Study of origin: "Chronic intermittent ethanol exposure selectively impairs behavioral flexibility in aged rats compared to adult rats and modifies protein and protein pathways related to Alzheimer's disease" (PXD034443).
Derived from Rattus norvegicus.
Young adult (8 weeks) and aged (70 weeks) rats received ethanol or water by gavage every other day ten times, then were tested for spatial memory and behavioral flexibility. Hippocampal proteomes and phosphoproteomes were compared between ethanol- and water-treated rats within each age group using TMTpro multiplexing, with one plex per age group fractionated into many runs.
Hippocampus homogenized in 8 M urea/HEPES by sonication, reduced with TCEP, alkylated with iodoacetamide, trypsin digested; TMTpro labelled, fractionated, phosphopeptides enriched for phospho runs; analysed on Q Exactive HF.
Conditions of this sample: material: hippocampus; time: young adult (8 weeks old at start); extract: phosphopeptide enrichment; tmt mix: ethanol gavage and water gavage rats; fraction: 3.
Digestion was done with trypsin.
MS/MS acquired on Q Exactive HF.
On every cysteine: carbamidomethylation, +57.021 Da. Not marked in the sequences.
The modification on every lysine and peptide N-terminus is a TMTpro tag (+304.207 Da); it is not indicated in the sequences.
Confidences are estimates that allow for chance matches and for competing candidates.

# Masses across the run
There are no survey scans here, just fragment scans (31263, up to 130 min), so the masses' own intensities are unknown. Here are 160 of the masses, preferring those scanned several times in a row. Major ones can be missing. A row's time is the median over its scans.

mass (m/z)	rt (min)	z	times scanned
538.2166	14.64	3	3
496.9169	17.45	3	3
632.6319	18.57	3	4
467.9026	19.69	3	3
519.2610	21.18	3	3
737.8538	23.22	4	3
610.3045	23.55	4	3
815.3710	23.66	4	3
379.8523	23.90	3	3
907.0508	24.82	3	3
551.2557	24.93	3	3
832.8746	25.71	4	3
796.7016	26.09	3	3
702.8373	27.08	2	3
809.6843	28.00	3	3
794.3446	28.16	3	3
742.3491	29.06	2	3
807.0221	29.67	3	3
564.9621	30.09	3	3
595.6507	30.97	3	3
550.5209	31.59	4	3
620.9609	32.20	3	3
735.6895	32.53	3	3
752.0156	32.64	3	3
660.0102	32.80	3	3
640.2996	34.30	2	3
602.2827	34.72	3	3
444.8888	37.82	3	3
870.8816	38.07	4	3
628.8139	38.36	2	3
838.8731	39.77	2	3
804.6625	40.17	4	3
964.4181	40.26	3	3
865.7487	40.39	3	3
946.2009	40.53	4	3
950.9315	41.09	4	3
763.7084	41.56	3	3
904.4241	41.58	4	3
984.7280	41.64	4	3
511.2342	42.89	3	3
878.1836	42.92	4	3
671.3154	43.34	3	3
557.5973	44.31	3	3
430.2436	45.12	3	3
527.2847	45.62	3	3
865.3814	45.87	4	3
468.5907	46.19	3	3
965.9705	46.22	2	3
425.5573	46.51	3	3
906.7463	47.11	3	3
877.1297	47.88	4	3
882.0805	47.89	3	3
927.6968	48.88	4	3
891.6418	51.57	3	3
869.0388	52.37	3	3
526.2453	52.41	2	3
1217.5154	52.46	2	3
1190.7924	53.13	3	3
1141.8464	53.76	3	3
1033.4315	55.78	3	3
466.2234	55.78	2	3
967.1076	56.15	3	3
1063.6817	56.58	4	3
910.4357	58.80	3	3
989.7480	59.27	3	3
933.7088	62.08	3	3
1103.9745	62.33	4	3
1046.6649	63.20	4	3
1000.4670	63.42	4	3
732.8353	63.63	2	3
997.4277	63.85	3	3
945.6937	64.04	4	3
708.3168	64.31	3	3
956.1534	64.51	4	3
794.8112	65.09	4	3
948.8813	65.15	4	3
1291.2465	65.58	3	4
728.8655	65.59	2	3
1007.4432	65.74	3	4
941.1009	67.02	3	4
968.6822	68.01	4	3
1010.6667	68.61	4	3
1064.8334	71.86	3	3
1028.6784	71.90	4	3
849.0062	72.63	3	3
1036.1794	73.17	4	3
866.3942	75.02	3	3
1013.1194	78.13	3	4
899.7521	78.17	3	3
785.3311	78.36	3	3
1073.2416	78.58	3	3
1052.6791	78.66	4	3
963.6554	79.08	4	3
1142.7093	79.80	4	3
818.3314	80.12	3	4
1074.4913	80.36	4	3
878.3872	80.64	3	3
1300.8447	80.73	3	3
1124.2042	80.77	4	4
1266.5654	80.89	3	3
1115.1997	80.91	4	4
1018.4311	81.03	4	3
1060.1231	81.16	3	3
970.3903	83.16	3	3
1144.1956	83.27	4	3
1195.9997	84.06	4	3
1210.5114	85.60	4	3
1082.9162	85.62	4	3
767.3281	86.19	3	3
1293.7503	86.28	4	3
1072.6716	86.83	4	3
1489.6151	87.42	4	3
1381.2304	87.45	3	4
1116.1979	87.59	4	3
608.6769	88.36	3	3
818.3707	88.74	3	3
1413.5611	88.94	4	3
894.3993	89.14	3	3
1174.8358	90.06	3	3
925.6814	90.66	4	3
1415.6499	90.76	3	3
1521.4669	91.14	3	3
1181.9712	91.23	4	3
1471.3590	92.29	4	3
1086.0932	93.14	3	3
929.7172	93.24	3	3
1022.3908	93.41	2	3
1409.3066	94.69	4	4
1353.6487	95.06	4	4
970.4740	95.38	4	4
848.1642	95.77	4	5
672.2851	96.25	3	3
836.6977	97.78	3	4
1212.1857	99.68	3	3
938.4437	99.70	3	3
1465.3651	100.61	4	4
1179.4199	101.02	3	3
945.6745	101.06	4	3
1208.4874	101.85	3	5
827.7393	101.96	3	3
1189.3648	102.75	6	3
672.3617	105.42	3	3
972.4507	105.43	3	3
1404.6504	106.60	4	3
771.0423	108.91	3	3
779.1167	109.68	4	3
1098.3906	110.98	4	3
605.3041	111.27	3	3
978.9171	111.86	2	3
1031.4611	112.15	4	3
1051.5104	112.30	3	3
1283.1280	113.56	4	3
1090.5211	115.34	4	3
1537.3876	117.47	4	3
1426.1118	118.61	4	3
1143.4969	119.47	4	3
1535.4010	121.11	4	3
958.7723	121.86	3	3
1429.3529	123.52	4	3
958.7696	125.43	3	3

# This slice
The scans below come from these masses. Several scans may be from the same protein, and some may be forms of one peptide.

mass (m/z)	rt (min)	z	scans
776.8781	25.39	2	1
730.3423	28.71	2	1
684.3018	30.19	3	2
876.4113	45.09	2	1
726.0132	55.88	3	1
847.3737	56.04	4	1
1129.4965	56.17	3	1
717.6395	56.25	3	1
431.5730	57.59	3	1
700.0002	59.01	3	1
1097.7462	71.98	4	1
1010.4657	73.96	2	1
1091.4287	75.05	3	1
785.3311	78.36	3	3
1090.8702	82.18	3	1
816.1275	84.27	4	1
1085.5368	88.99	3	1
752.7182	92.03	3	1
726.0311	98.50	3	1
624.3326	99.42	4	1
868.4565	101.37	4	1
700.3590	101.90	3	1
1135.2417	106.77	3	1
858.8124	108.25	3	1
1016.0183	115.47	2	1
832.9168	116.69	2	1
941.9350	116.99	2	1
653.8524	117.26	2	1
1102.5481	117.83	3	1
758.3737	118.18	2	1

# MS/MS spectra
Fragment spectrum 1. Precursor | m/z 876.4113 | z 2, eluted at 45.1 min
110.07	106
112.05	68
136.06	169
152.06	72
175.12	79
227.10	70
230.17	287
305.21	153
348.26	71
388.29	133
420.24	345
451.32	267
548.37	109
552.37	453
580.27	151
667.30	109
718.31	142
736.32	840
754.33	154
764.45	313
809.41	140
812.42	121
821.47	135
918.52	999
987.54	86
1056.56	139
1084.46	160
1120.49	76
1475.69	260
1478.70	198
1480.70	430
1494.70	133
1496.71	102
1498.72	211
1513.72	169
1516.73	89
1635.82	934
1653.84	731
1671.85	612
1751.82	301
Labelled peaks:
  305.21 cleaved tag
  420.24 b1
  451.32 y1
  552.37 y2
  580.27 b2
  667.30 b3
  736.32 b4-H3PO4
  764.45 y4
  821.47 y5
  918.52 y6
  987.54 y7-H3PO4
  1751.82 parent
Shortlist:
#1 DCSS(+79.97)PGPDTK - 0.99
Source protein: Poly(ADP-ribose) glycohydrolase (Parg, Q9QYM2)

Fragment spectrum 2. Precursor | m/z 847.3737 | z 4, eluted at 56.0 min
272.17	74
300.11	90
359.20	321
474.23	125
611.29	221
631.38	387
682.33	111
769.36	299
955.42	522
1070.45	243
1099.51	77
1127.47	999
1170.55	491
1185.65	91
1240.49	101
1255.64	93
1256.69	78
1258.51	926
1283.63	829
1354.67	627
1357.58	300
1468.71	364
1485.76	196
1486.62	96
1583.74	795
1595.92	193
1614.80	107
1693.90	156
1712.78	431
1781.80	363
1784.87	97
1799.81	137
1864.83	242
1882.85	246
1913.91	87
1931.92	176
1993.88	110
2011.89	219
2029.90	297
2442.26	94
Labelled peaks:
  272.17 y2
  359.20 y3
  474.23 y4
  611.29 y5
  631.38 b3-H3PO4
  682.33 y6
  769.36 y7
  955.42 y9
  1070.45 y10
  1099.51 b7
  1127.47 y11
  1170.55 b8
  1185.65 b9-H3PO4
  1240.49 y12-H2O
  1255.64 a9
  1256.69 b10-H3PO4
  1258.51 y12
  1283.63 b9
  1354.67 b10
  1357.58 y13
  1468.71 b11
  1485.76 b12-H3PO4
  1486.62 y14
  1583.74 b12
  1614.80 b13-H3PO4
  1712.78 b13
  1781.80 b14-H2O
  1799.81 b14
  1882.85 b15-H2O
  1931.92 b16-H3PO4
  2011.89 b16-H2O
  2029.90 b16
Shortlist:
#1 RTS(+79.97)PSEGALANDESTEVMGDGESAHDSPR - 0.80
#2 RTSPS(+79.97)EGALANDESTEVMGDGESAHDSPR - 0.10
#3 RT(+79.97)SPSEGALANDESTEVMGDGESAHDSPR - 0.05
These differ only in where the modification sits.
Source protein: GTPase activating protein and VPS9 domains 1 (Gapvd1, A0A8I5Y674)

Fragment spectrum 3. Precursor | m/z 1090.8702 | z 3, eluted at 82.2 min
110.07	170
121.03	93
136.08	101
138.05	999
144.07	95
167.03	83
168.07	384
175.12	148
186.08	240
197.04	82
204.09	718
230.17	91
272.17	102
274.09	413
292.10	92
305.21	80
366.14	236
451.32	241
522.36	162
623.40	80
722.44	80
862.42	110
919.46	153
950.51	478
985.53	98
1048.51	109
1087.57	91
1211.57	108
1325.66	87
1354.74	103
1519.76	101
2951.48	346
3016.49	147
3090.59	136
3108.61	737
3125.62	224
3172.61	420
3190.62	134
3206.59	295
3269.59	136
Labelled peaks:
  175.12 y1
  305.21 cleaved tag
  985.53 y8
  1325.66 y25-H3PO4(2+)
  1354.74 b10-H3PO4
  1519.76 y14
Shortlist:
#1 M(+15.99)APT(+79.97)PIPTRSPSDSSTASTPITEQIER - 0.40
#2 M(+15.99)APTPIPTRS(+79.97)PSDSSTASTPITEQIER - 0.10
These differ only in where the modification sits.
Source protein: Drebrin (Dbn1, Q07266), if the peptide is right

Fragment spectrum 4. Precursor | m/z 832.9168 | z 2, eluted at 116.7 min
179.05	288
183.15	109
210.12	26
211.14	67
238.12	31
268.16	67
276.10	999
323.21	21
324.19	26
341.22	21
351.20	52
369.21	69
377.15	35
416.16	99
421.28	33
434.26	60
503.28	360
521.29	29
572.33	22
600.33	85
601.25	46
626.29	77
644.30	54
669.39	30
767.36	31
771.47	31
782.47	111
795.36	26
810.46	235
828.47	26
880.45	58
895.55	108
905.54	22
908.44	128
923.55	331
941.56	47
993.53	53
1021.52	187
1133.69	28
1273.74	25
Labelled peaks:
  179.05 y1
  183.15 int PL-CO
  211.14 int PL
  268.16 int PLG
  276.10 y2
  369.21 int PLGT
  377.15 y3
  416.16 y4-H2O
  421.28 int PPLL
  434.26 b1
  503.28 b2-H3PO4
  600.33 b3-H3PO4
  601.25 b2
  626.29 y6-H2O
  644.30 y6
  767.36 a4
  795.36 b4
  810.46 b5-H3PO4
  880.45 a5
  908.44 b5
  923.55 b6-H3PO4
  993.53 a6
  1021.52 b6
  1133.69 b8-H3PO4
Shortlist:
#1 ES(+79.97)PPLLPLGTPC - 0.99
Source protein: G-protein coupled receptor 37-like 1 (Gpr37l1, Q9QYC5)

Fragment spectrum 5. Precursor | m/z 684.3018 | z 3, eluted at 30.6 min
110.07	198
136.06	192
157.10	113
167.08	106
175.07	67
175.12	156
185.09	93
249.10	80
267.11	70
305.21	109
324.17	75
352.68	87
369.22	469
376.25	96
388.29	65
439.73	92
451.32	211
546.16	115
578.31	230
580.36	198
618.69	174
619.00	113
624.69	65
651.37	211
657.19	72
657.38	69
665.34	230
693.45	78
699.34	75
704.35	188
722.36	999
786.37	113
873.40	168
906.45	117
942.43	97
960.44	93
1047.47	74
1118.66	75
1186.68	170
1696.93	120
Labelled peaks:
  157.10 int PS-CO
  167.08 int PS-H2O
  175.07 int SS
  175.12 y1
  185.09 int PS
  305.21 cleaved tag
  369.22 y3
  376.25 b1
  578.31 b3
  665.34 b4
  699.34 y7-H3PO4
  704.35 b5-H2O
  722.36 b5
  786.37 y8-H3PO4
  873.40 y9-H3PO4
  906.45 b7
  960.44 y10-H3PO4
  1047.47 y11-H3PO4
Shortlist:
#1 ASDSGPSSSSSSSSS(+79.97)PPR - 0.70
#2 ASDSGPSSSSSSS(+79.97)SSPPR - 0.10
#3 ASDSGPSSSSSSSS(+79.97)SPPR - 0.10
#4 ASDSGPSSSSSS(+79.97)SSSPPR - 0.10
These differ only in where the modification sits.
Source protein: Drebrin (Dbn1, Q07266)

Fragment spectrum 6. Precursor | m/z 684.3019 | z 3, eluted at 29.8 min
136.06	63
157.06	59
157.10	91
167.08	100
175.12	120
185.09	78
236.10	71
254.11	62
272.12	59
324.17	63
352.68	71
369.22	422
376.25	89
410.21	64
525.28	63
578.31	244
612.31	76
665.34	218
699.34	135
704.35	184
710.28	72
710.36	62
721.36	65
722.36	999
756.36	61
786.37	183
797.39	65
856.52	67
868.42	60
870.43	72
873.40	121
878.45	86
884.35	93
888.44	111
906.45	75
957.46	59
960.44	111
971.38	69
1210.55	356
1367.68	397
Labelled peaks:
  157.10 int PS-CO
  167.08 int PS-H2O
  175.12 y1
  185.09 int PS
  254.11 int PSS-H2O
  272.12 int PSS
  369.22 y3
  376.25 b1
  525.28 y5-H3PO4
  578.31 b3
  612.31 y6-H3PO4
  665.34 b4
  699.34 y7-H3PO4
  704.35 b5-H2O
  710.28 y6
  722.36 b5
  786.37 y8-H3PO4
  873.40 y9-H3PO4
  878.45 a7
  884.35 y8
  888.44 b7-H2O
  906.45 b7
  960.44 y10-H3PO4
  971.38 y9
Shortlist:
#1 ASDSGPSSSSSSSSS(+79.97)PPR - 0.90
#2 ASDSGPSSSSSSSS(+79.97)SPPR - 0.05
These differ only in where the modification sits.
Source protein: Drebrin (Dbn1, Q07266)

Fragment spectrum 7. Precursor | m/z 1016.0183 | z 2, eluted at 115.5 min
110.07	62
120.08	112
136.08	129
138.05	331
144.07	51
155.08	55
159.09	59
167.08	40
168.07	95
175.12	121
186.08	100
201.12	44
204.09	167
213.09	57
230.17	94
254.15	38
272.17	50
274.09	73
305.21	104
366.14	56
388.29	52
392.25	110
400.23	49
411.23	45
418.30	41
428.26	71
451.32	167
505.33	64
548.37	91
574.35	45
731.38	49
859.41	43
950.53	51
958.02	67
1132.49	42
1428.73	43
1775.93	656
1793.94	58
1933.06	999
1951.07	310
Labelled peaks:
  175.12 y1
  305.21 cleaved tag
  392.25 b1
  411.23 y4-NH3
  428.26 y4
  505.33 b2
  574.35 b3-H3PO4
  731.38 y7
  1428.73 y13-H3PO4
Shortlist:
#1 SLS(+79.97)ELCLITMAPGVR - 0.90
Source protein: Pleckstrin homology domain-containing family G member 5 (Plekhg5, Q6RFZ7)

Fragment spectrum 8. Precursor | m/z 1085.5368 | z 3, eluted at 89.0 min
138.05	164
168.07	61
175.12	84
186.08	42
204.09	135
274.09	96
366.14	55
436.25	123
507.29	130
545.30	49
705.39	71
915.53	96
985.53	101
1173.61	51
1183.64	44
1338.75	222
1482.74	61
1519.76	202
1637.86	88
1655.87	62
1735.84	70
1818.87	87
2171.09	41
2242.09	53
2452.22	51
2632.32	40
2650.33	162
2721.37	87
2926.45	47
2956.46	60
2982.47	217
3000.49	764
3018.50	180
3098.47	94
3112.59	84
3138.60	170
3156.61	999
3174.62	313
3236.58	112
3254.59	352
Labelled peaks:
  175.12 y1
  436.25 b1
  507.29 b2
  545.30 y4
  705.39 b4
  915.53 b6
  985.53 y8
  1173.61 y10
  1338.75 b10-H3PO4
  1519.76 y14
  1637.86 b13-H3PO4
  1735.84 b13
  1818.87 y17
  2242.09 y21-H3PO4
  2452.22 y23-H3PO4
  2650.33 y25-H3PO4
  2721.37 y26-H3PO4
  3254.59 parent
Shortlist:
#1 MAPTPIPTRS(+79.97)PSDSSTASTPITEQIER - 0.85
#2 MAPTPIPT(+79.97)RSPSDSSTASTPITEQIER - 0.05
These differ only in where the modification sits.
Source protein: Drebrin (Dbn1, Q07266)

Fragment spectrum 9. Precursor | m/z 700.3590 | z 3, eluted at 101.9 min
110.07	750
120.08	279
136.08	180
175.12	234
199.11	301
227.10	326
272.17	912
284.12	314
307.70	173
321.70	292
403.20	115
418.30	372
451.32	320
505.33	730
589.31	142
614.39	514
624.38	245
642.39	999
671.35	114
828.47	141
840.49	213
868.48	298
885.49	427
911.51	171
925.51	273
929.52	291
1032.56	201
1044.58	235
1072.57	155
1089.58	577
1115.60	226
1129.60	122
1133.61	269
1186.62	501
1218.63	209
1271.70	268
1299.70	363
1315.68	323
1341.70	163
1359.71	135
Labelled peaks:
  110.07 imm(H)
  120.08 imm(F)
  175.12 y1
  199.11 int PE-CO
  227.10 int PE
  272.17 y2
  284.12 int PEG
  321.70 b3(2+)
  418.30 b1
  505.33 b2
  589.31 y5-H3PO4
  614.39 a3
  624.38 b3-H2O
  642.39 b3
  840.49 a5
  868.48 b5
  925.51 b6
  929.52 y9-H3PO4
  1044.58 a7
  1072.57 b7
  1129.60 b8
  1133.61 y11-H3PO4
  1186.62 b9
  1271.70 a10
  1299.70 b10
  1359.71 y13-H3PO4
Shortlist:
#1 LSHPEGFGGLIFTS(+79.97)PR - 0.95
#2 LSHPEGFGGLIFT(+79.97)SPR - 0.05
These differ only in where the modification sits.
Source protein: Uroporphyrinogen III synthase (Uros, Q5XIF2)

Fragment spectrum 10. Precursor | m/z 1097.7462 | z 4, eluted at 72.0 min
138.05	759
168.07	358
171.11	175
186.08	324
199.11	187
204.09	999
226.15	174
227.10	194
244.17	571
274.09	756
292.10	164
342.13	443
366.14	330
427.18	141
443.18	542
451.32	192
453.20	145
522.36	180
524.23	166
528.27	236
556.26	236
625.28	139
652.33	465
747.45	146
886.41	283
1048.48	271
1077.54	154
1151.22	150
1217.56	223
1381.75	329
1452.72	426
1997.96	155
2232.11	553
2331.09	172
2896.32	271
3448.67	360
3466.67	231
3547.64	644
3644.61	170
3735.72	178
Labelled peaks: none
Shortlist: no peptide assigned

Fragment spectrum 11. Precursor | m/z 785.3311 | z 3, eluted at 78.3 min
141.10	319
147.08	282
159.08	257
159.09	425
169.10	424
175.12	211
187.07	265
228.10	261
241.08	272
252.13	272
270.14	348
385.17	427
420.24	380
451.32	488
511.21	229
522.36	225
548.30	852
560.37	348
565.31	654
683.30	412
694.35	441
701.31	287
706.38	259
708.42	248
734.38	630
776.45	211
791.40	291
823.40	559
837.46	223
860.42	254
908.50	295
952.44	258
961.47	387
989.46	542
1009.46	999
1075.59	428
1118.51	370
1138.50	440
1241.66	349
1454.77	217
Labelled peaks:
  159.08 int EG-CO
  159.09 imm(W)
  175.12 y1
  187.07 int EG
  420.24 b1
  548.30 b2
  565.31 y5
  694.35 y6
  706.38 a3
  734.38 b3
  791.40 b4
  823.40 y7
  860.42 b5-H3PO4
  952.44 y8
  989.46 b6-H3PO4
  1009.46 y9
  1118.51 b7-H3PO4
  1138.50 y10
Shortlist:
#1 DQWGS(+79.97)EEEGEEEGGIYR - 0.99
Source protein: CDC42 effector protein (Rho GTPase binding) 4 (Predicted), isoform CRA_a (Cdc42ep4, A0A8I5Y758)

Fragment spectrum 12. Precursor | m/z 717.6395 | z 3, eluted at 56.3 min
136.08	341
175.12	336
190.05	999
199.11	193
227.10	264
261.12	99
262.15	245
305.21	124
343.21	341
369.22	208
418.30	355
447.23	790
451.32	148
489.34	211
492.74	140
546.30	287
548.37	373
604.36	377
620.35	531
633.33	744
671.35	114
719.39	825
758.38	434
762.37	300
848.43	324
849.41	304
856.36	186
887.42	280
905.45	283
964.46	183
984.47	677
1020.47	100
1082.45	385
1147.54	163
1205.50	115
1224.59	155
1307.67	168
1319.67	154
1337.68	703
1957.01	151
Labelled peaks:
  175.12 y1
  262.15 y2
  305.21 cleaved tag
  418.30 b1
  447.23 y4
  489.34 b2
  546.30 y5
  604.36 b3
  633.33 y6
  719.39 b4
  762.37 y7
  848.43 b5
  849.41 y8
  905.45 b6
  1020.47 b7
  1205.50 y12-H3PO4
Shortlist:
#1 LADDEGDS(+79.97)DSESVGQSR - 0.95
Source protein: Tyrosine-protein kinase BAZ1B (Baz1b, A6J0E2)

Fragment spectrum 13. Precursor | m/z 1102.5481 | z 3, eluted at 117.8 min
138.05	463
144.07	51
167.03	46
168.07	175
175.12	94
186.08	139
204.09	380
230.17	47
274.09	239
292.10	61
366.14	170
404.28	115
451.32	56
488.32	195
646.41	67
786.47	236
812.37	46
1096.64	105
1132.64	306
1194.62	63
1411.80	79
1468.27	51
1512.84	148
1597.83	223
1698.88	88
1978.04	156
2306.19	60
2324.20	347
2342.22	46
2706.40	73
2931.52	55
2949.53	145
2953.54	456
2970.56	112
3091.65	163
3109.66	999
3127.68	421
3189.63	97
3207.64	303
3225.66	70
Labelled peaks:
  175.12 y1
  404.28 b1
  488.32 y4
  646.41 b3
  786.47 b5-H3PO4
  1096.64 b8-H3PO4
  1132.64 y10
  1194.62 b8
  1411.80 y13-H3PO4
  1512.84 y14-H3PO4
  1597.83 b13-H3PO4
  1698.88 b14-H3PO4
  2324.20 y22-H3PO4
Shortlist:
#1 VLEAS(+79.97)PGRPASMDTPLS(+79.97)PTAFIDSILR - 0.90
Source protein: Heat shock transcription factor 1 (Hsf1, A0A8I5Y5J6)

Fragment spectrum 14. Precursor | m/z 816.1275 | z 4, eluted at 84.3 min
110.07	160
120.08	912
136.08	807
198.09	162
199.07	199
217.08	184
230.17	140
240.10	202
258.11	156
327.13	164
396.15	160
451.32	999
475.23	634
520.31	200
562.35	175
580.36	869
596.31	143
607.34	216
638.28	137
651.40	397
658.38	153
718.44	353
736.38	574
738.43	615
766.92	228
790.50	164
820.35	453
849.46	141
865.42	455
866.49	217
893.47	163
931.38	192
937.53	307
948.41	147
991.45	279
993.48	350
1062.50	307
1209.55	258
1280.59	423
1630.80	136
Labelled peaks:
  136.08 imm(Y)
  199.07 int SE-H2O
  217.08 int SE
  240.10 int EQ-H2O
  258.11 int EQ
  451.32 y1
  520.31 b2
  562.35 y2-H2O
  580.36 y2
  607.34 b3
  651.40 y3
  736.38 b4
  738.43 y4
  849.46 y5-NH3
  865.42 b5
  866.49 y5
  937.53 y6
  991.45 y14(2+)
  993.48 b6
  1062.50 b7-H2O
  1209.55 b8
  1280.59 b9
Shortlist:
#1 SQSEEQSEASS(+79.97)EQLEQYAQSAEK - 0.75
#2 SQSEEQSEAS(+79.97)SEQLEQYAQSAEK - 0.20
These differ only in where the modification sits.
Source protein: Family with sequence similarity 169, member A (Fam169a, A0A8I6G2A6)

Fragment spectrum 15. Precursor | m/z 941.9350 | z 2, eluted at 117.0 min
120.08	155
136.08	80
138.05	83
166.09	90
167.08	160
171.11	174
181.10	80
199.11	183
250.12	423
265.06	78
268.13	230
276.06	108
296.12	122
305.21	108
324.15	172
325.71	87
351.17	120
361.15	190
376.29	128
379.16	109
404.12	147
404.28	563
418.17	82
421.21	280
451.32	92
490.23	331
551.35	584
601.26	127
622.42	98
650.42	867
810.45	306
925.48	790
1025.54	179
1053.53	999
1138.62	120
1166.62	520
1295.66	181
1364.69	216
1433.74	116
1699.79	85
Labelled peaks:
  120.08 imm(F)
  166.09 y1
  171.11 int PT-CO
  181.10 int PT-H2O
  199.11 int PT
  265.06 int S(+79.97)P
  276.06 int CD
  305.21 cleaved tag
  324.15 y3
  376.29 a1
  404.12 int CDQ
  404.28 b1
  421.21 y4
  490.23 y5-H3PO4
  551.35 b2
  622.42 a3
  650.42 b3
  810.45 b4
  925.48 b5
  1025.54 a6
  1053.53 b6
  1138.62 a7
  1166.62 b7
  1295.66 b8
  1364.69 b9-H3PO4
Shortlist:
#1 VFVCDQLES(+79.97)PTGF - 0.99
Source protein: Calmin (Clmn, A0A8I5ZQ75)

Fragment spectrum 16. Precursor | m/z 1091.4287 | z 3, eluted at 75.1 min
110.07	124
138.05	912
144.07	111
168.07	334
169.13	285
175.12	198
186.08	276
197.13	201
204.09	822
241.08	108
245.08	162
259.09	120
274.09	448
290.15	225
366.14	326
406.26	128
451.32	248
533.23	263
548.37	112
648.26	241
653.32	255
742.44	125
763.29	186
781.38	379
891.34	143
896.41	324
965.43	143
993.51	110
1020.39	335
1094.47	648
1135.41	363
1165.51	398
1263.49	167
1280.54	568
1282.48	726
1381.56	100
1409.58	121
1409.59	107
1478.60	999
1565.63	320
Labelled peaks:
  169.13 int PV-CO
  175.12 y1
  197.13 int PV
  241.08 int EE-H2O
  245.08 int DE
  259.09 int EE
  290.15 y2
  406.26 b1
  533.23 y4
  648.26 y5
  653.32 b3
  763.29 y6
  781.38 b4
  891.34 y7
  896.41 b5
  965.43 b6-H3PO4
  1020.39 y8
  1094.47 b7-H3PO4
  1135.41 y9
  1165.51 b8-H3PO4
  1263.49 b8
  1280.54 b9-H3PO4
  1282.48 y10
  1381.56 y11
  1409.58 b10-H3PO4
  1478.60 y12
  1565.63 y13
Shortlist:
#1 TSCQDS(+79.97)EADEEASPVFDEQDDQDDR - 0.99
Source protein: Poly(ADP-ribose) glycohydrolase (Parg, Q9QYM2)

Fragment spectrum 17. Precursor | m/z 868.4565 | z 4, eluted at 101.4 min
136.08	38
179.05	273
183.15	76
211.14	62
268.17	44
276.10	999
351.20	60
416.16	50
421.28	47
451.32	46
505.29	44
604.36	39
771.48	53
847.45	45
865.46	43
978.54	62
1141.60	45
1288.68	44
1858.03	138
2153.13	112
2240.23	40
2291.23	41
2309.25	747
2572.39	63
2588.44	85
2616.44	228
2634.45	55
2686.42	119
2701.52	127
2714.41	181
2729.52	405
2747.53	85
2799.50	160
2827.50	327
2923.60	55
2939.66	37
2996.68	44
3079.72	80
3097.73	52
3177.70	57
Relative to scan 4, the neutral mass is about 1805.98 Da heavier. The peaks in common include scan 4's y1 and y2. Moved by the same mass: scan 4's b1 to 2240.23 (b14 here), b5 to 2714.41 (b18 here), b6 to 2827.50 (b19 here).
Labelled peaks:
  136.08 imm(Y)
  179.05 y1
  183.15 int PL-CO
  211.14 int PL
  268.17 int PLG
  276.10 y2
  416.16 y4-H2O
  421.28 int PPLL
  505.29 b2
  604.36 b3
  847.45 b6-H2O
  865.46 b6
  978.54 b7
  1141.60 b8
  1288.68 b9
  1858.03 b11
  2240.23 b14
  2309.25 b15-H3PO4
  2616.44 b18-H3PO4
  2686.42 a18
  2714.41 b18
  2729.52 b19-H3PO4
  2799.50 a19
  2827.50 b19
  2939.66 b21-H3PO4
  2996.68 b22-H3PO4
  3097.73 b23-H3PO4
  3177.70 b23-H2O
Shortlist:
#1 AEVSSSIYFHKPRES(+79.97)PPLLPLGTPC - 0.99
Source protein: G-protein coupled receptor 37-like 1 (Gpr37l1, Q9QYC5)

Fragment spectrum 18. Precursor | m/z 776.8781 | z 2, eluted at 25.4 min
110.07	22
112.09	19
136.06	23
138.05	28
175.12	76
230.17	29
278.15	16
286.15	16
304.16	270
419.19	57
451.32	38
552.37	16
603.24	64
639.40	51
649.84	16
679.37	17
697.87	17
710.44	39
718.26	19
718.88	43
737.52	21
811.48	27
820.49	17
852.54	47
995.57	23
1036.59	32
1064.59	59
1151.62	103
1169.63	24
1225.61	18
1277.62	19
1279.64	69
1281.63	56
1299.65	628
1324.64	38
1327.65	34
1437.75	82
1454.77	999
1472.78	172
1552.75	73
Labelled peaks:
  112.09 imm(R-NH3)
  175.12 y1
  286.15 y2-H2O
  304.16 y2
  419.19 y3
  603.24 y5-H3PO4
  718.26 y6-H3PO4
  737.52 b1
  852.54 b2
  1036.59 b4-H3PO4
  1151.62 b5-H3PO4
  1552.75 parent
Shortlist:
#1 KDS(+79.97)DDER - 0.99
Source protein: GTPase activating protein and VPS9 domains 1 (Gapvd1, A0A8I5Y674)

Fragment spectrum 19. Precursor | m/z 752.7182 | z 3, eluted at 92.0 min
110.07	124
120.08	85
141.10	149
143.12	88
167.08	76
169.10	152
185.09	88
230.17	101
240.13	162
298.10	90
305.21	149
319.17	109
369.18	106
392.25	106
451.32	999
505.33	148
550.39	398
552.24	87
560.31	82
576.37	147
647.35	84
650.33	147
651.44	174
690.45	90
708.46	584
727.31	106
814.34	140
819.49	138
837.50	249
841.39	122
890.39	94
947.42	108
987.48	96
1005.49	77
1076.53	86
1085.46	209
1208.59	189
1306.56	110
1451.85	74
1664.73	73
Labelled peaks:
  305.21 cleaved tag
  392.25 b1
  451.32 y1
  550.39 y2
  560.31 b2-H2O
  647.35 b3-H3PO4
  651.44 y3
  690.45 y4-H2O
  708.46 y4
  727.31 b3-H2O
  814.34 b4-H2O
  819.49 y5-H2O
  837.50 y5
  1208.59 b10-H3PO4
  1306.56 b10
Shortlist:
#1 SWS(+79.97)SSTTAGGLEGTVK - 0.55
#2 SWSS(+79.97)STTAGGLEGTVK - 0.20
#3 S(+79.97)WSSSTTAGGLEGTVK - 0.20
These differ only in where the modification sits.
Source protein: CAP-GLY domain containing linker protein family, member 4 (Clip4, A0ABK0M8E9)

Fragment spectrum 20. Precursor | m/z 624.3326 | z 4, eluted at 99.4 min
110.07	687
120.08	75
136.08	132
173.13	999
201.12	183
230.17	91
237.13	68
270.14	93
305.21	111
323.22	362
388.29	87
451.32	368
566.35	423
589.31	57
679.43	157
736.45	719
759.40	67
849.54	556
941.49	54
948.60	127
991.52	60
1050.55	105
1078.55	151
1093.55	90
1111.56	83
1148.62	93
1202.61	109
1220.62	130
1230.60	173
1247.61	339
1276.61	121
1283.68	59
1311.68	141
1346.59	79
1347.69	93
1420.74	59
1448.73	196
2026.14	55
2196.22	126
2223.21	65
Labelled peaks:
  110.07 imm(H)
  136.08 imm(Y)
  173.13 int SL-CO
  201.12 int SL
  237.13 int HV
  305.21 cleaved tag
  451.32 y1
  566.35 y2
  679.43 y3
  736.45 y4
  849.54 y5
  948.60 y6
  1148.62 b9-H3PO4
  1311.68 b10-H3PO4
  1448.73 b11-H3PO4
Shortlist:
#1 SLS(+79.97)TSGESLYHVLGLDK - 0.30
#2 S(+79.97)LSTSGESLYHVLGLDK - 0.20
#3 SLSTS(+79.97)GESLYHVLGLDK - 0.20
#4 SLST(+79.97)SGESLYHVLGLDK - 0.10
These differ only in where the modification sits.
Source protein: DnaJ homolog subfamily C member 5 (Dnajc5, P60905)

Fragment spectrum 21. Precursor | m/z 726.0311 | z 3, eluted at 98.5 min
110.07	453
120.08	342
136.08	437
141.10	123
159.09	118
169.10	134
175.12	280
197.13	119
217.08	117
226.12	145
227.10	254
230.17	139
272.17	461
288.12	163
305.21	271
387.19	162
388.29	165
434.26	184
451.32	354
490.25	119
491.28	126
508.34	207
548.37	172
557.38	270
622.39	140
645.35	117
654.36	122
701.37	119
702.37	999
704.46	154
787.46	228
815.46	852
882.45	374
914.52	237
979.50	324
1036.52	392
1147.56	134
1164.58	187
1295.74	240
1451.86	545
Labelled peaks:
  175.12 y1
  272.17 y2
  305.21 cleaved tag
  434.26 b1
  490.25 y9-H3PO4(2+)
  491.28 b2
  645.35 b4
  654.36 y6-H3PO4
  702.37 b5
  787.46 a6
  815.46 b6
  882.45 y8-H3PO4
  914.52 b7
  979.50 y9-H3PO4
  1036.52 y10-H3PO4
  1164.58 y11-H3PO4
Shortlist:
#1 EGPGGIVQGPPMLEAS(+79.97)PR - 0.99
Source protein: CDC42 effector protein (Rho GTPase binding) 4 (Predicted), isoform CRA_a (Cdc42ep4, A0A8I5Y758)

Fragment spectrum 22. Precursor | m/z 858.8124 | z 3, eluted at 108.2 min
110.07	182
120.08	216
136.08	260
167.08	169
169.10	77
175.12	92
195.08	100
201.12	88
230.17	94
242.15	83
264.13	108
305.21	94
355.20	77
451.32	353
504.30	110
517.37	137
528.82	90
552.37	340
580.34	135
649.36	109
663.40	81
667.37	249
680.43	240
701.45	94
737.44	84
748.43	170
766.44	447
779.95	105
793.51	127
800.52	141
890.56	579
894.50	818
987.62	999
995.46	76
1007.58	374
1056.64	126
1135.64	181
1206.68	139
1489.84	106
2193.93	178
Labelled peaks:
  120.08 imm(F)
  242.15 int QI
  305.21 cleaved tag
  451.32 y1
  528.82 y7-H3PO4(2+)
  552.37 y2
  580.34 b2
  649.36 b3-H2O
  663.40 y3-NH3
  667.37 b3
  680.43 y3
  748.43 b4-H2O
  766.44 b4
  793.51 y4
  890.56 y5
  894.50 b5
  987.62 y6
  1007.58 b6
  1056.64 y7-H3PO4
  1135.64 b7
  1206.68 b8
  1489.84 b11-H3PO4
Shortlist:
#1 FQSVQIQATLS(+79.97)PPLQTK - 0.99
Source protein: ATP-dependent RNA helicase DHX29 (Dhx29, D3ZHW0)

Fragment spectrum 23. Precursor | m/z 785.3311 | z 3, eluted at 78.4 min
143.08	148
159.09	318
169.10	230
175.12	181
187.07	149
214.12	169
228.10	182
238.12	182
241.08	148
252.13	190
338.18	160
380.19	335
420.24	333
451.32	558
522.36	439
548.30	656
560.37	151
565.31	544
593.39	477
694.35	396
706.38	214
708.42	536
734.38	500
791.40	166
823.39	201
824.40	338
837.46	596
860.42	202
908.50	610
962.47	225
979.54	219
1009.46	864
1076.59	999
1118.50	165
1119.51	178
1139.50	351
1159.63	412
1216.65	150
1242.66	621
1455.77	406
The same precursor as scan 11 and at about the same time. Shared peaks include scan 11's b2, b3, b4, y1, y5, y6, y7 and y9.
Labelled peaks:
  159.09 imm(W)
  175.12 y1
  338.18 y2
  420.24 b1
  548.30 b2
  565.31 y5
  694.35 y6
  706.38 a3
  734.38 b3
  791.40 b4
  823.39 y7
  860.42 b5-H3PO4
  1009.46 y9
  1118.50 b7-H3PO4
  1119.51 b7-H3PO4 13C
Shortlist:
#1 DQWGS(+79.97)EEEGEEEGGIYR - 0.99
Source protein: CDC42 effector protein (Rho GTPase binding) 4 (Predicted), isoform CRA_a (Cdc42ep4, A0A8I5Y758)

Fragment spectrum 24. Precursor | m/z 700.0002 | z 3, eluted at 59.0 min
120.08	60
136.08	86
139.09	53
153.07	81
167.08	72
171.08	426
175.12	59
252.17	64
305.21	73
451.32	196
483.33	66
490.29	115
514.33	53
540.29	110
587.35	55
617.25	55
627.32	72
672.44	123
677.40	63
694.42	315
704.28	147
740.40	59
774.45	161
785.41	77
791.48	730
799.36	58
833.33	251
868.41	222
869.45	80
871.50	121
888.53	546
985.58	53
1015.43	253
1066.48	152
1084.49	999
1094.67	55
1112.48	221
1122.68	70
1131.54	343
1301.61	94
Labelled peaks: none
Shortlist: no confident match

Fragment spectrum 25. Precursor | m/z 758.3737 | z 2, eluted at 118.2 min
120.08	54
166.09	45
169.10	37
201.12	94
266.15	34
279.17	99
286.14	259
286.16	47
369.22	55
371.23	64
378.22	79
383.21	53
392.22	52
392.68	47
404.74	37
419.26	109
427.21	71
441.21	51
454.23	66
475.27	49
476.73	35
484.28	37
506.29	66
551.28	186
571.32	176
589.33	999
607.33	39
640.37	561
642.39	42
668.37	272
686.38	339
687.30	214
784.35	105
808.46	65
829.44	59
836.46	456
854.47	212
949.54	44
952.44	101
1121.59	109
Labelled peaks:
  120.08 imm(F)
  166.09 y1
  169.10 int PA
  266.15 int PPA
  279.17 y2
  286.14 int LGD
  419.26 b2
  454.23 int PALGD
  506.29 b3
  551.28 int PPALGD
  589.33 b4-H3PO4
  686.38 b5-H3PO4
  687.30 b4
  784.35 b5
  829.44 y8
  854.47 b7-H3PO4
  952.44 b7
Shortlist:
#1 GGST(+79.97)PPALGDLF - 0.98
Source protein: WAS/WASL-interacting protein family member 3 (Wipf3, Q9Z0G8)

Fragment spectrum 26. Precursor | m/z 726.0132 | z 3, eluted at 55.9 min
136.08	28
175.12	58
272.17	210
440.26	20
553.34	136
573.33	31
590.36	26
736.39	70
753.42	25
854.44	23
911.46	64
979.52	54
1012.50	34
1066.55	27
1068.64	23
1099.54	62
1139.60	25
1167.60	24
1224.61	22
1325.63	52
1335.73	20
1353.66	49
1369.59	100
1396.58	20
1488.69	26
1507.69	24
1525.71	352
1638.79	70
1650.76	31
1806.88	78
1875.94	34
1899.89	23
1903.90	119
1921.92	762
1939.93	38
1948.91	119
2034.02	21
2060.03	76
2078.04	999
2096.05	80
Labelled peaks:
  136.08 imm(Y)
  175.12 y1
  272.17 y2
  440.26 y4-H3PO4
  553.34 y5-H3PO4
  573.33 b2-NH3
  590.36 b2
  736.39 b3-NH3
  753.42 b3
  854.44 y8-H3PO4
  911.46 y9-H3PO4
  979.52 b5
  1012.50 y10-H3PO4
  1066.55 b6
  1099.54 y11-H3PO4
  1139.60 a7
  1167.60 b7
  1224.61 b8
  1325.63 y13-H3PO4
  1353.66 b9
  1488.69 y14-H3PO4
  1507.69 b11-H2O
  1525.71 b11
  1638.79 b12
  1806.88 b14-H3PO4
Shortlist:
#1 REYPESTGEGDLVS(+79.97)PR - 0.99
Source protein: G protein-regulated inducer of neurite outgrowth 1 (Gprin1, A0A8I6AJM0)

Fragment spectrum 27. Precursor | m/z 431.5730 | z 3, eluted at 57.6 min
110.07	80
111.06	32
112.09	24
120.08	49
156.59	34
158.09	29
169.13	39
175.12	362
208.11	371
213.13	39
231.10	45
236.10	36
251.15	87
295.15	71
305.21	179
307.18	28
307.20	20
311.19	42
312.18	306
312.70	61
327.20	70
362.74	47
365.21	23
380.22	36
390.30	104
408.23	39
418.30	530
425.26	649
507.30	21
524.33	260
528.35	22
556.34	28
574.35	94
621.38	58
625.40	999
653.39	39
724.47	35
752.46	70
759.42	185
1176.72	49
Labelled peaks:
  110.07 imm(H)
  112.09 imm(R-NH3)
  156.59 y2(2+)
  158.09 y1-NH3
  175.12 y1
  213.13 y3(2+)
  295.15 y2-NH3
  305.21 cleaved tag
  311.19 y5(2+)
  312.18 y2
  390.30 a1
  408.23 y3-NH3
  418.30 b1
  425.26 y3
  507.30 y4-NH3
  524.33 y4
  574.35 b3-H3PO4
  621.38 y5
Shortlist:
#1 LSS(+79.97)PVLHR - 0.80
#2 LS(+79.97)SPVLHR - 0.20
These differ only in where the modification sits.
Source protein: Drebrin (Dbn1, Q07266)

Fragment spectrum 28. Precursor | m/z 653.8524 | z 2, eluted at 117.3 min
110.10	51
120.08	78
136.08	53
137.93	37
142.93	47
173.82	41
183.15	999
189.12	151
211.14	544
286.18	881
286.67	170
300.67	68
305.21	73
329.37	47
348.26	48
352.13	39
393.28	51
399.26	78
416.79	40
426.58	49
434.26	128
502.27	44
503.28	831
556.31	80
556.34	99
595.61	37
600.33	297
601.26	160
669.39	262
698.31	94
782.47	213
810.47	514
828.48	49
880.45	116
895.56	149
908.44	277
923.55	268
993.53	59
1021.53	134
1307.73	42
Relative to scan 4, the neutral mass is about 358.13 Da lighter. Recurring here: scan 4's b1, b2, b5 and b6. Moved by the same mass: that scan's y6 to 286.18 (y3 here).
Labelled peaks:
  183.15 int PL-CO
  189.12 y2
  211.14 int PL
  286.18 y3
  305.21 cleaved tag
  399.26 y4
  434.26 b1
  503.28 b2-H3PO4
  600.33 b3-H3PO4
  601.26 b2
  698.31 b3
  810.47 b5-H3PO4
  880.45 a5
  908.44 b5
  923.55 b6-H3PO4
  993.53 a6
  1021.53 b6
Shortlist:
#1 ES(+79.97)PPLLPLG - 0.99
Source protein: G-protein coupled receptor 37-like 1 (Gpr37l1, Q9QYC5)

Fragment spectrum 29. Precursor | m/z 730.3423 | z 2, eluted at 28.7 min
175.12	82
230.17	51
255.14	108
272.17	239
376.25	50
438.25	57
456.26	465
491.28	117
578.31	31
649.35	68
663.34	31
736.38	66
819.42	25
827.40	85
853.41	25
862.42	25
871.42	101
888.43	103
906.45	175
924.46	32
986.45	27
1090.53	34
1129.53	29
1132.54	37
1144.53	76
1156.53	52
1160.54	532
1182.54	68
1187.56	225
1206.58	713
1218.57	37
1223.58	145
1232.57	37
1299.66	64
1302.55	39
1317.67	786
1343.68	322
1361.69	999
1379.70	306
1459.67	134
Labelled peaks:
  175.12 y1
  255.14 y2-NH3
  272.17 y2
  376.25 b1
  438.25 y4-H2O
  456.26 y4
  491.28 b2
  578.31 b3
  649.35 b4
  736.38 b5
  819.42 b6-H2O
  871.42 y9-H3PO4
  906.45 b7-H3PO4
  986.45 y10-H3PO4
  1090.53 b9-H3PO4
  1459.67 parent
Shortlist:
#1 ADSASTS(+79.97)PSPR - 0.75
#2 ADSASTSPS(+79.97)PR - 0.15
These differ only in where the modification sits.
Source protein: G protein-regulated inducer of neurite outgrowth 1 (Gprin1, A0A8I6AJM0)

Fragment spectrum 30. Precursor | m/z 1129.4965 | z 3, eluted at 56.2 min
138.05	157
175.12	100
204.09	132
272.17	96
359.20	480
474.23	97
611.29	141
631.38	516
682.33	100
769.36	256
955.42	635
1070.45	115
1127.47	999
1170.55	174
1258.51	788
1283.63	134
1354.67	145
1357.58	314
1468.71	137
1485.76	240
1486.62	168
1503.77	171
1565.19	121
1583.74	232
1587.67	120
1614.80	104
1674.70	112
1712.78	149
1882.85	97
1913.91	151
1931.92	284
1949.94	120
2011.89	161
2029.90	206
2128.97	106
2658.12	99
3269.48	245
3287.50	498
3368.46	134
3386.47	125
Labelled peaks:
  175.12 y1
  272.17 y2
  359.20 y3
  474.23 y4
  611.29 y5
  631.38 b3-H3PO4
  682.33 y6
  769.36 y7
  955.42 y9
  1070.45 y10
  1127.47 y11
  1170.55 b8
  1258.51 y12
  1283.63 b9
  1354.67 b10
  1357.58 y13
  1468.71 b11
  1485.76 b12-H3PO4
  1486.62 y14
  1583.74 b12
  1587.67 y15
  1614.80 b13-H3PO4
  1674.70 y16
  1712.78 b13
  1882.85 b15-H2O
  1931.92 b16-H3PO4
  2011.89 b16-H2O
  2029.90 b16
  2128.97 b17
  2658.12 y26
  3386.47 parent
Shortlist:
#1 RTS(+79.97)PSEGALANDESTEVMGDGESAHDSPR - 0.95
Source protein: GTPase activating protein and VPS9 domains 1 (Gapvd1, A0A8I5Y674)

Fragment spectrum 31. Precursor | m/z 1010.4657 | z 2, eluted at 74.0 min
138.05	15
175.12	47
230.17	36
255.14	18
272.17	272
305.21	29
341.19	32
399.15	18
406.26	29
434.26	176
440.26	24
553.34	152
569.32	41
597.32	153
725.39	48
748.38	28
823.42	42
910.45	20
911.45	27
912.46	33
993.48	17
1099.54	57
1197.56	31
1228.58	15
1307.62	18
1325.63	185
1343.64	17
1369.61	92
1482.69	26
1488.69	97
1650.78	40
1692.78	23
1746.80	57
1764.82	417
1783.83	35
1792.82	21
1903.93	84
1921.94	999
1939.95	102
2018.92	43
Compared with scan 26, the neutral mass is about 156.10 Da lighter. The peaks in common include that scan's y1 and y2. Shifted by that mass: that scan's b2 to 434.26 (b1 here), b3 to 597.32 (b2 here), b5 to 823.42 (b4 here), b6 to 910.45 (b5 here), b9 to 1197.56 (b8 here).
Labelled peaks:
  175.12 y1
  255.14 y2-NH3
  272.17 y2
  305.21 cleaved tag
  341.19 y3-H3PO4
  406.26 a1
  434.26 b1
  440.26 y4-H3PO4
  553.34 y5-H3PO4
  569.32 a2
  597.32 b2
  725.39 y7-H3PO4
  823.42 b4
  910.45 b5
  911.45 y9-H3PO4
  993.48 b6-H2O
  1099.54 y11-H3PO4
  1197.56 b8
  1228.58 y12-H3PO4
  1325.63 y13-H3PO4
  1369.61 b10
  1482.69 b11
  1488.69 y14-H3PO4
  1650.78 b13-H3PO4
Shortlist:
#1 EYPESTGEGDLVS(+79.97)PR - 0.99
Source protein: G protein-regulated inducer of neurite outgrowth 1 (Gprin1, A0A8I6AJM0)

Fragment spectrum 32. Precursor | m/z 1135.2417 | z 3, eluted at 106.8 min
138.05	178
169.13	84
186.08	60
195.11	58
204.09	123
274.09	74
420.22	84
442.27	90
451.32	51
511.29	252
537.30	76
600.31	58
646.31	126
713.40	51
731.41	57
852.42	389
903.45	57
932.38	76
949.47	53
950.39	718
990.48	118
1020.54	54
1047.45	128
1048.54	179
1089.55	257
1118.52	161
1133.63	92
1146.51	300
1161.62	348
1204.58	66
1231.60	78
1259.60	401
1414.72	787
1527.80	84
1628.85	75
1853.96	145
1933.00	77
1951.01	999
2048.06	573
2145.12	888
Labelled peaks:
  195.11 int PP
  420.22 y4
  442.27 b1
  511.29 b2-H3PO4
  537.30 int PPQTL
  646.31 y6
  852.42 b5-H3PO4
  903.45 y9
  932.38 b5-H2O
  949.47 b6-H3PO4
  950.39 b5
  990.48 y10
  1047.45 b6
  1048.54 b7-H3PO4
  1089.55 y11
  1118.52 a7
  1146.51 b7
  1161.62 b8-H3PO4
  1204.58 y12
  1231.60 a8
  1259.60 b8
  1414.72 y14
  1527.80 y15
  1628.85 y16
  1853.96 y18
  1933.00 y19-H2O
  1951.01 y19
  2048.06 y20
  2145.12 y21
Shortlist:
#1 HS(+79.97)PEDPVLPPPPQTLPLDVSSGLPESGTR - 0.99
Source protein: Phosphatidylinositol 4,5-bisphosphate 5-phosphatase A (Inpp5j, Q9JMC1)

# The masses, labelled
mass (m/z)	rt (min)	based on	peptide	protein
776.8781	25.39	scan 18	KDS(+79.97)DDER	Gapvd1
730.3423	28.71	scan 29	ADSASTS(+79.97)PSPR (site uncertain)	Gprin1
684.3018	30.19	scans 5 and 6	ASDSGPSSSSSSSSS(+79.97)PPR (site uncertain)	Dbn1
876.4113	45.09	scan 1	DCSS(+79.97)PGPDTK	Parg
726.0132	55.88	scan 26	REYPESTGEGDLVS(+79.97)PR	Gprin1
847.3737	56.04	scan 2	RTS(+79.97)PSEGALANDESTEVMGDGESAHDSPR (site uncertain)	Gapvd1
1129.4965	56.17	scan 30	RTS(+79.97)PSEGALANDESTEVMGDGESAHDSPR	Gapvd1
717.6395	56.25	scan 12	LADDEGDS(+79.97)DSESVGQSR	Baz1b
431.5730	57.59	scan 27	LSS(+79.97)PVLHR (site uncertain)	Dbn1
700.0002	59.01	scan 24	unknown	-
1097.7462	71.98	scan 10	unknown	-
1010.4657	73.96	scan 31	EYPESTGEGDLVS(+79.97)PR	Gprin1
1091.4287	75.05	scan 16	TSCQDS(+79.97)EADEEASPVFDEQDDQDDR	Parg
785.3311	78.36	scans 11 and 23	DQWGS(+79.97)EEEGEEEGGIYR	Cdc42ep4
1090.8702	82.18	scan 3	M(+15.99)APT(+79.97)PIPTRSPSDSSTASTPITEQIER (only a guess)	Dbn1, if the peptide is right
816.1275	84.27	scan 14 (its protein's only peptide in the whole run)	SQSEEQSEASS(+79.97)EQLEQYAQSAEK (site uncertain)	Fam169a (rests on one peptide)
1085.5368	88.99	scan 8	MAPTPIPTRS(+79.97)PSDSSTASTPITEQIER (site uncertain)	Dbn1
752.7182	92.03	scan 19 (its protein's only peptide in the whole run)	SWS(+79.97)SSTTAGGLEGTVK (site uncertain)	Clip4 (rests on one peptide)
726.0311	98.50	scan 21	EGPGGIVQGPPMLEAS(+79.97)PR	Cdc42ep4
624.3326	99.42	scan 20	SLS(+79.97)TSGESLYHVLGLDK (site uncertain)	Dnajc5
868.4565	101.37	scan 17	AEVSSSIYFHKPRES(+79.97)PPLLPLGTPC	Gpr37l1
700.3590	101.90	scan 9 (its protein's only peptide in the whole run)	LSHPEGFGGLIFTS(+79.97)PR (site uncertain)	Uros (rests on one peptide)
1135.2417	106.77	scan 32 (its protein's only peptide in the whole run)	HS(+79.97)PEDPVLPPPPQTLPLDVSSGLPESGTR	Inpp5j (rests on one peptide)
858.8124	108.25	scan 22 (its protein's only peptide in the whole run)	FQSVQIQATLS(+79.97)PPLQTK	Dhx29 (rests on one peptide)
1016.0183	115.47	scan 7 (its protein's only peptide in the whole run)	SLS(+79.97)ELCLITMAPGVR	Plekhg5 (rests on one peptide)
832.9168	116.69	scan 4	ES(+79.97)PPLLPLGTPC	Gpr37l1
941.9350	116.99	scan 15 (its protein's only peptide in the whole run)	VFVCDQLES(+79.97)PTGF	Clmn (rests on one peptide)
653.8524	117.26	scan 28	ES(+79.97)PPLLPLG	Gpr37l1
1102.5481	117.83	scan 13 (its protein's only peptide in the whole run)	VLEAS(+79.97)PGRPASMDTPLS(+79.97)PTAFIDSILR	Hsf1 (rests on one peptide)
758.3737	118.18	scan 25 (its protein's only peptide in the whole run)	GGST(+79.97)PPALGDLF	Wipf3 (rests on one peptide)

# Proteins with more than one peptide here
- Scans 1 and 16: 2 peptides of Poly(ADP-ribose) glycohydrolase (Parg, Q9QYM2). These scans cover residues 306-330 and 938-947 of its 972 residues.
- Scans 2, 18 and 30: 2 peptides of GTPase activating protein and VPS9 domains 1 (Gapvd1, A0A8I5Y674). These scans cover residues 989-995 and 1040-1068 of its 1457 residues.
- Scans 4, 17 and 28: 3 peptides of G-protein coupled receptor 37-like 1 (Gpr37l1, Q9QYC5). These scans cover residues 457-481 of its 481 residues.
- Scans 5, 6, 8 and 27: 3 peptides of Drebrin (Dbn1, Q07266). These scans cover residues 140-147, 328-345 and 374-400 of its 707 residues. Scan 3 may belong here too.
- Scans 11, 21 and 23: 2 peptides of CDC42 effector protein (Rho GTPase binding) 4 (Predicted), isoform CRA_a (Cdc42ep4, A0A8I5Y758). These scans cover residues 219-235 and 238-255 of its 350 residues.
- Scans 26, 29 and 31: 3 peptides of G protein-regulated inducer of neurite outgrowth 1 (Gprin1, A0A8I6AJM0). These scans cover residues 208-223 and 598-608 of its 914 residues.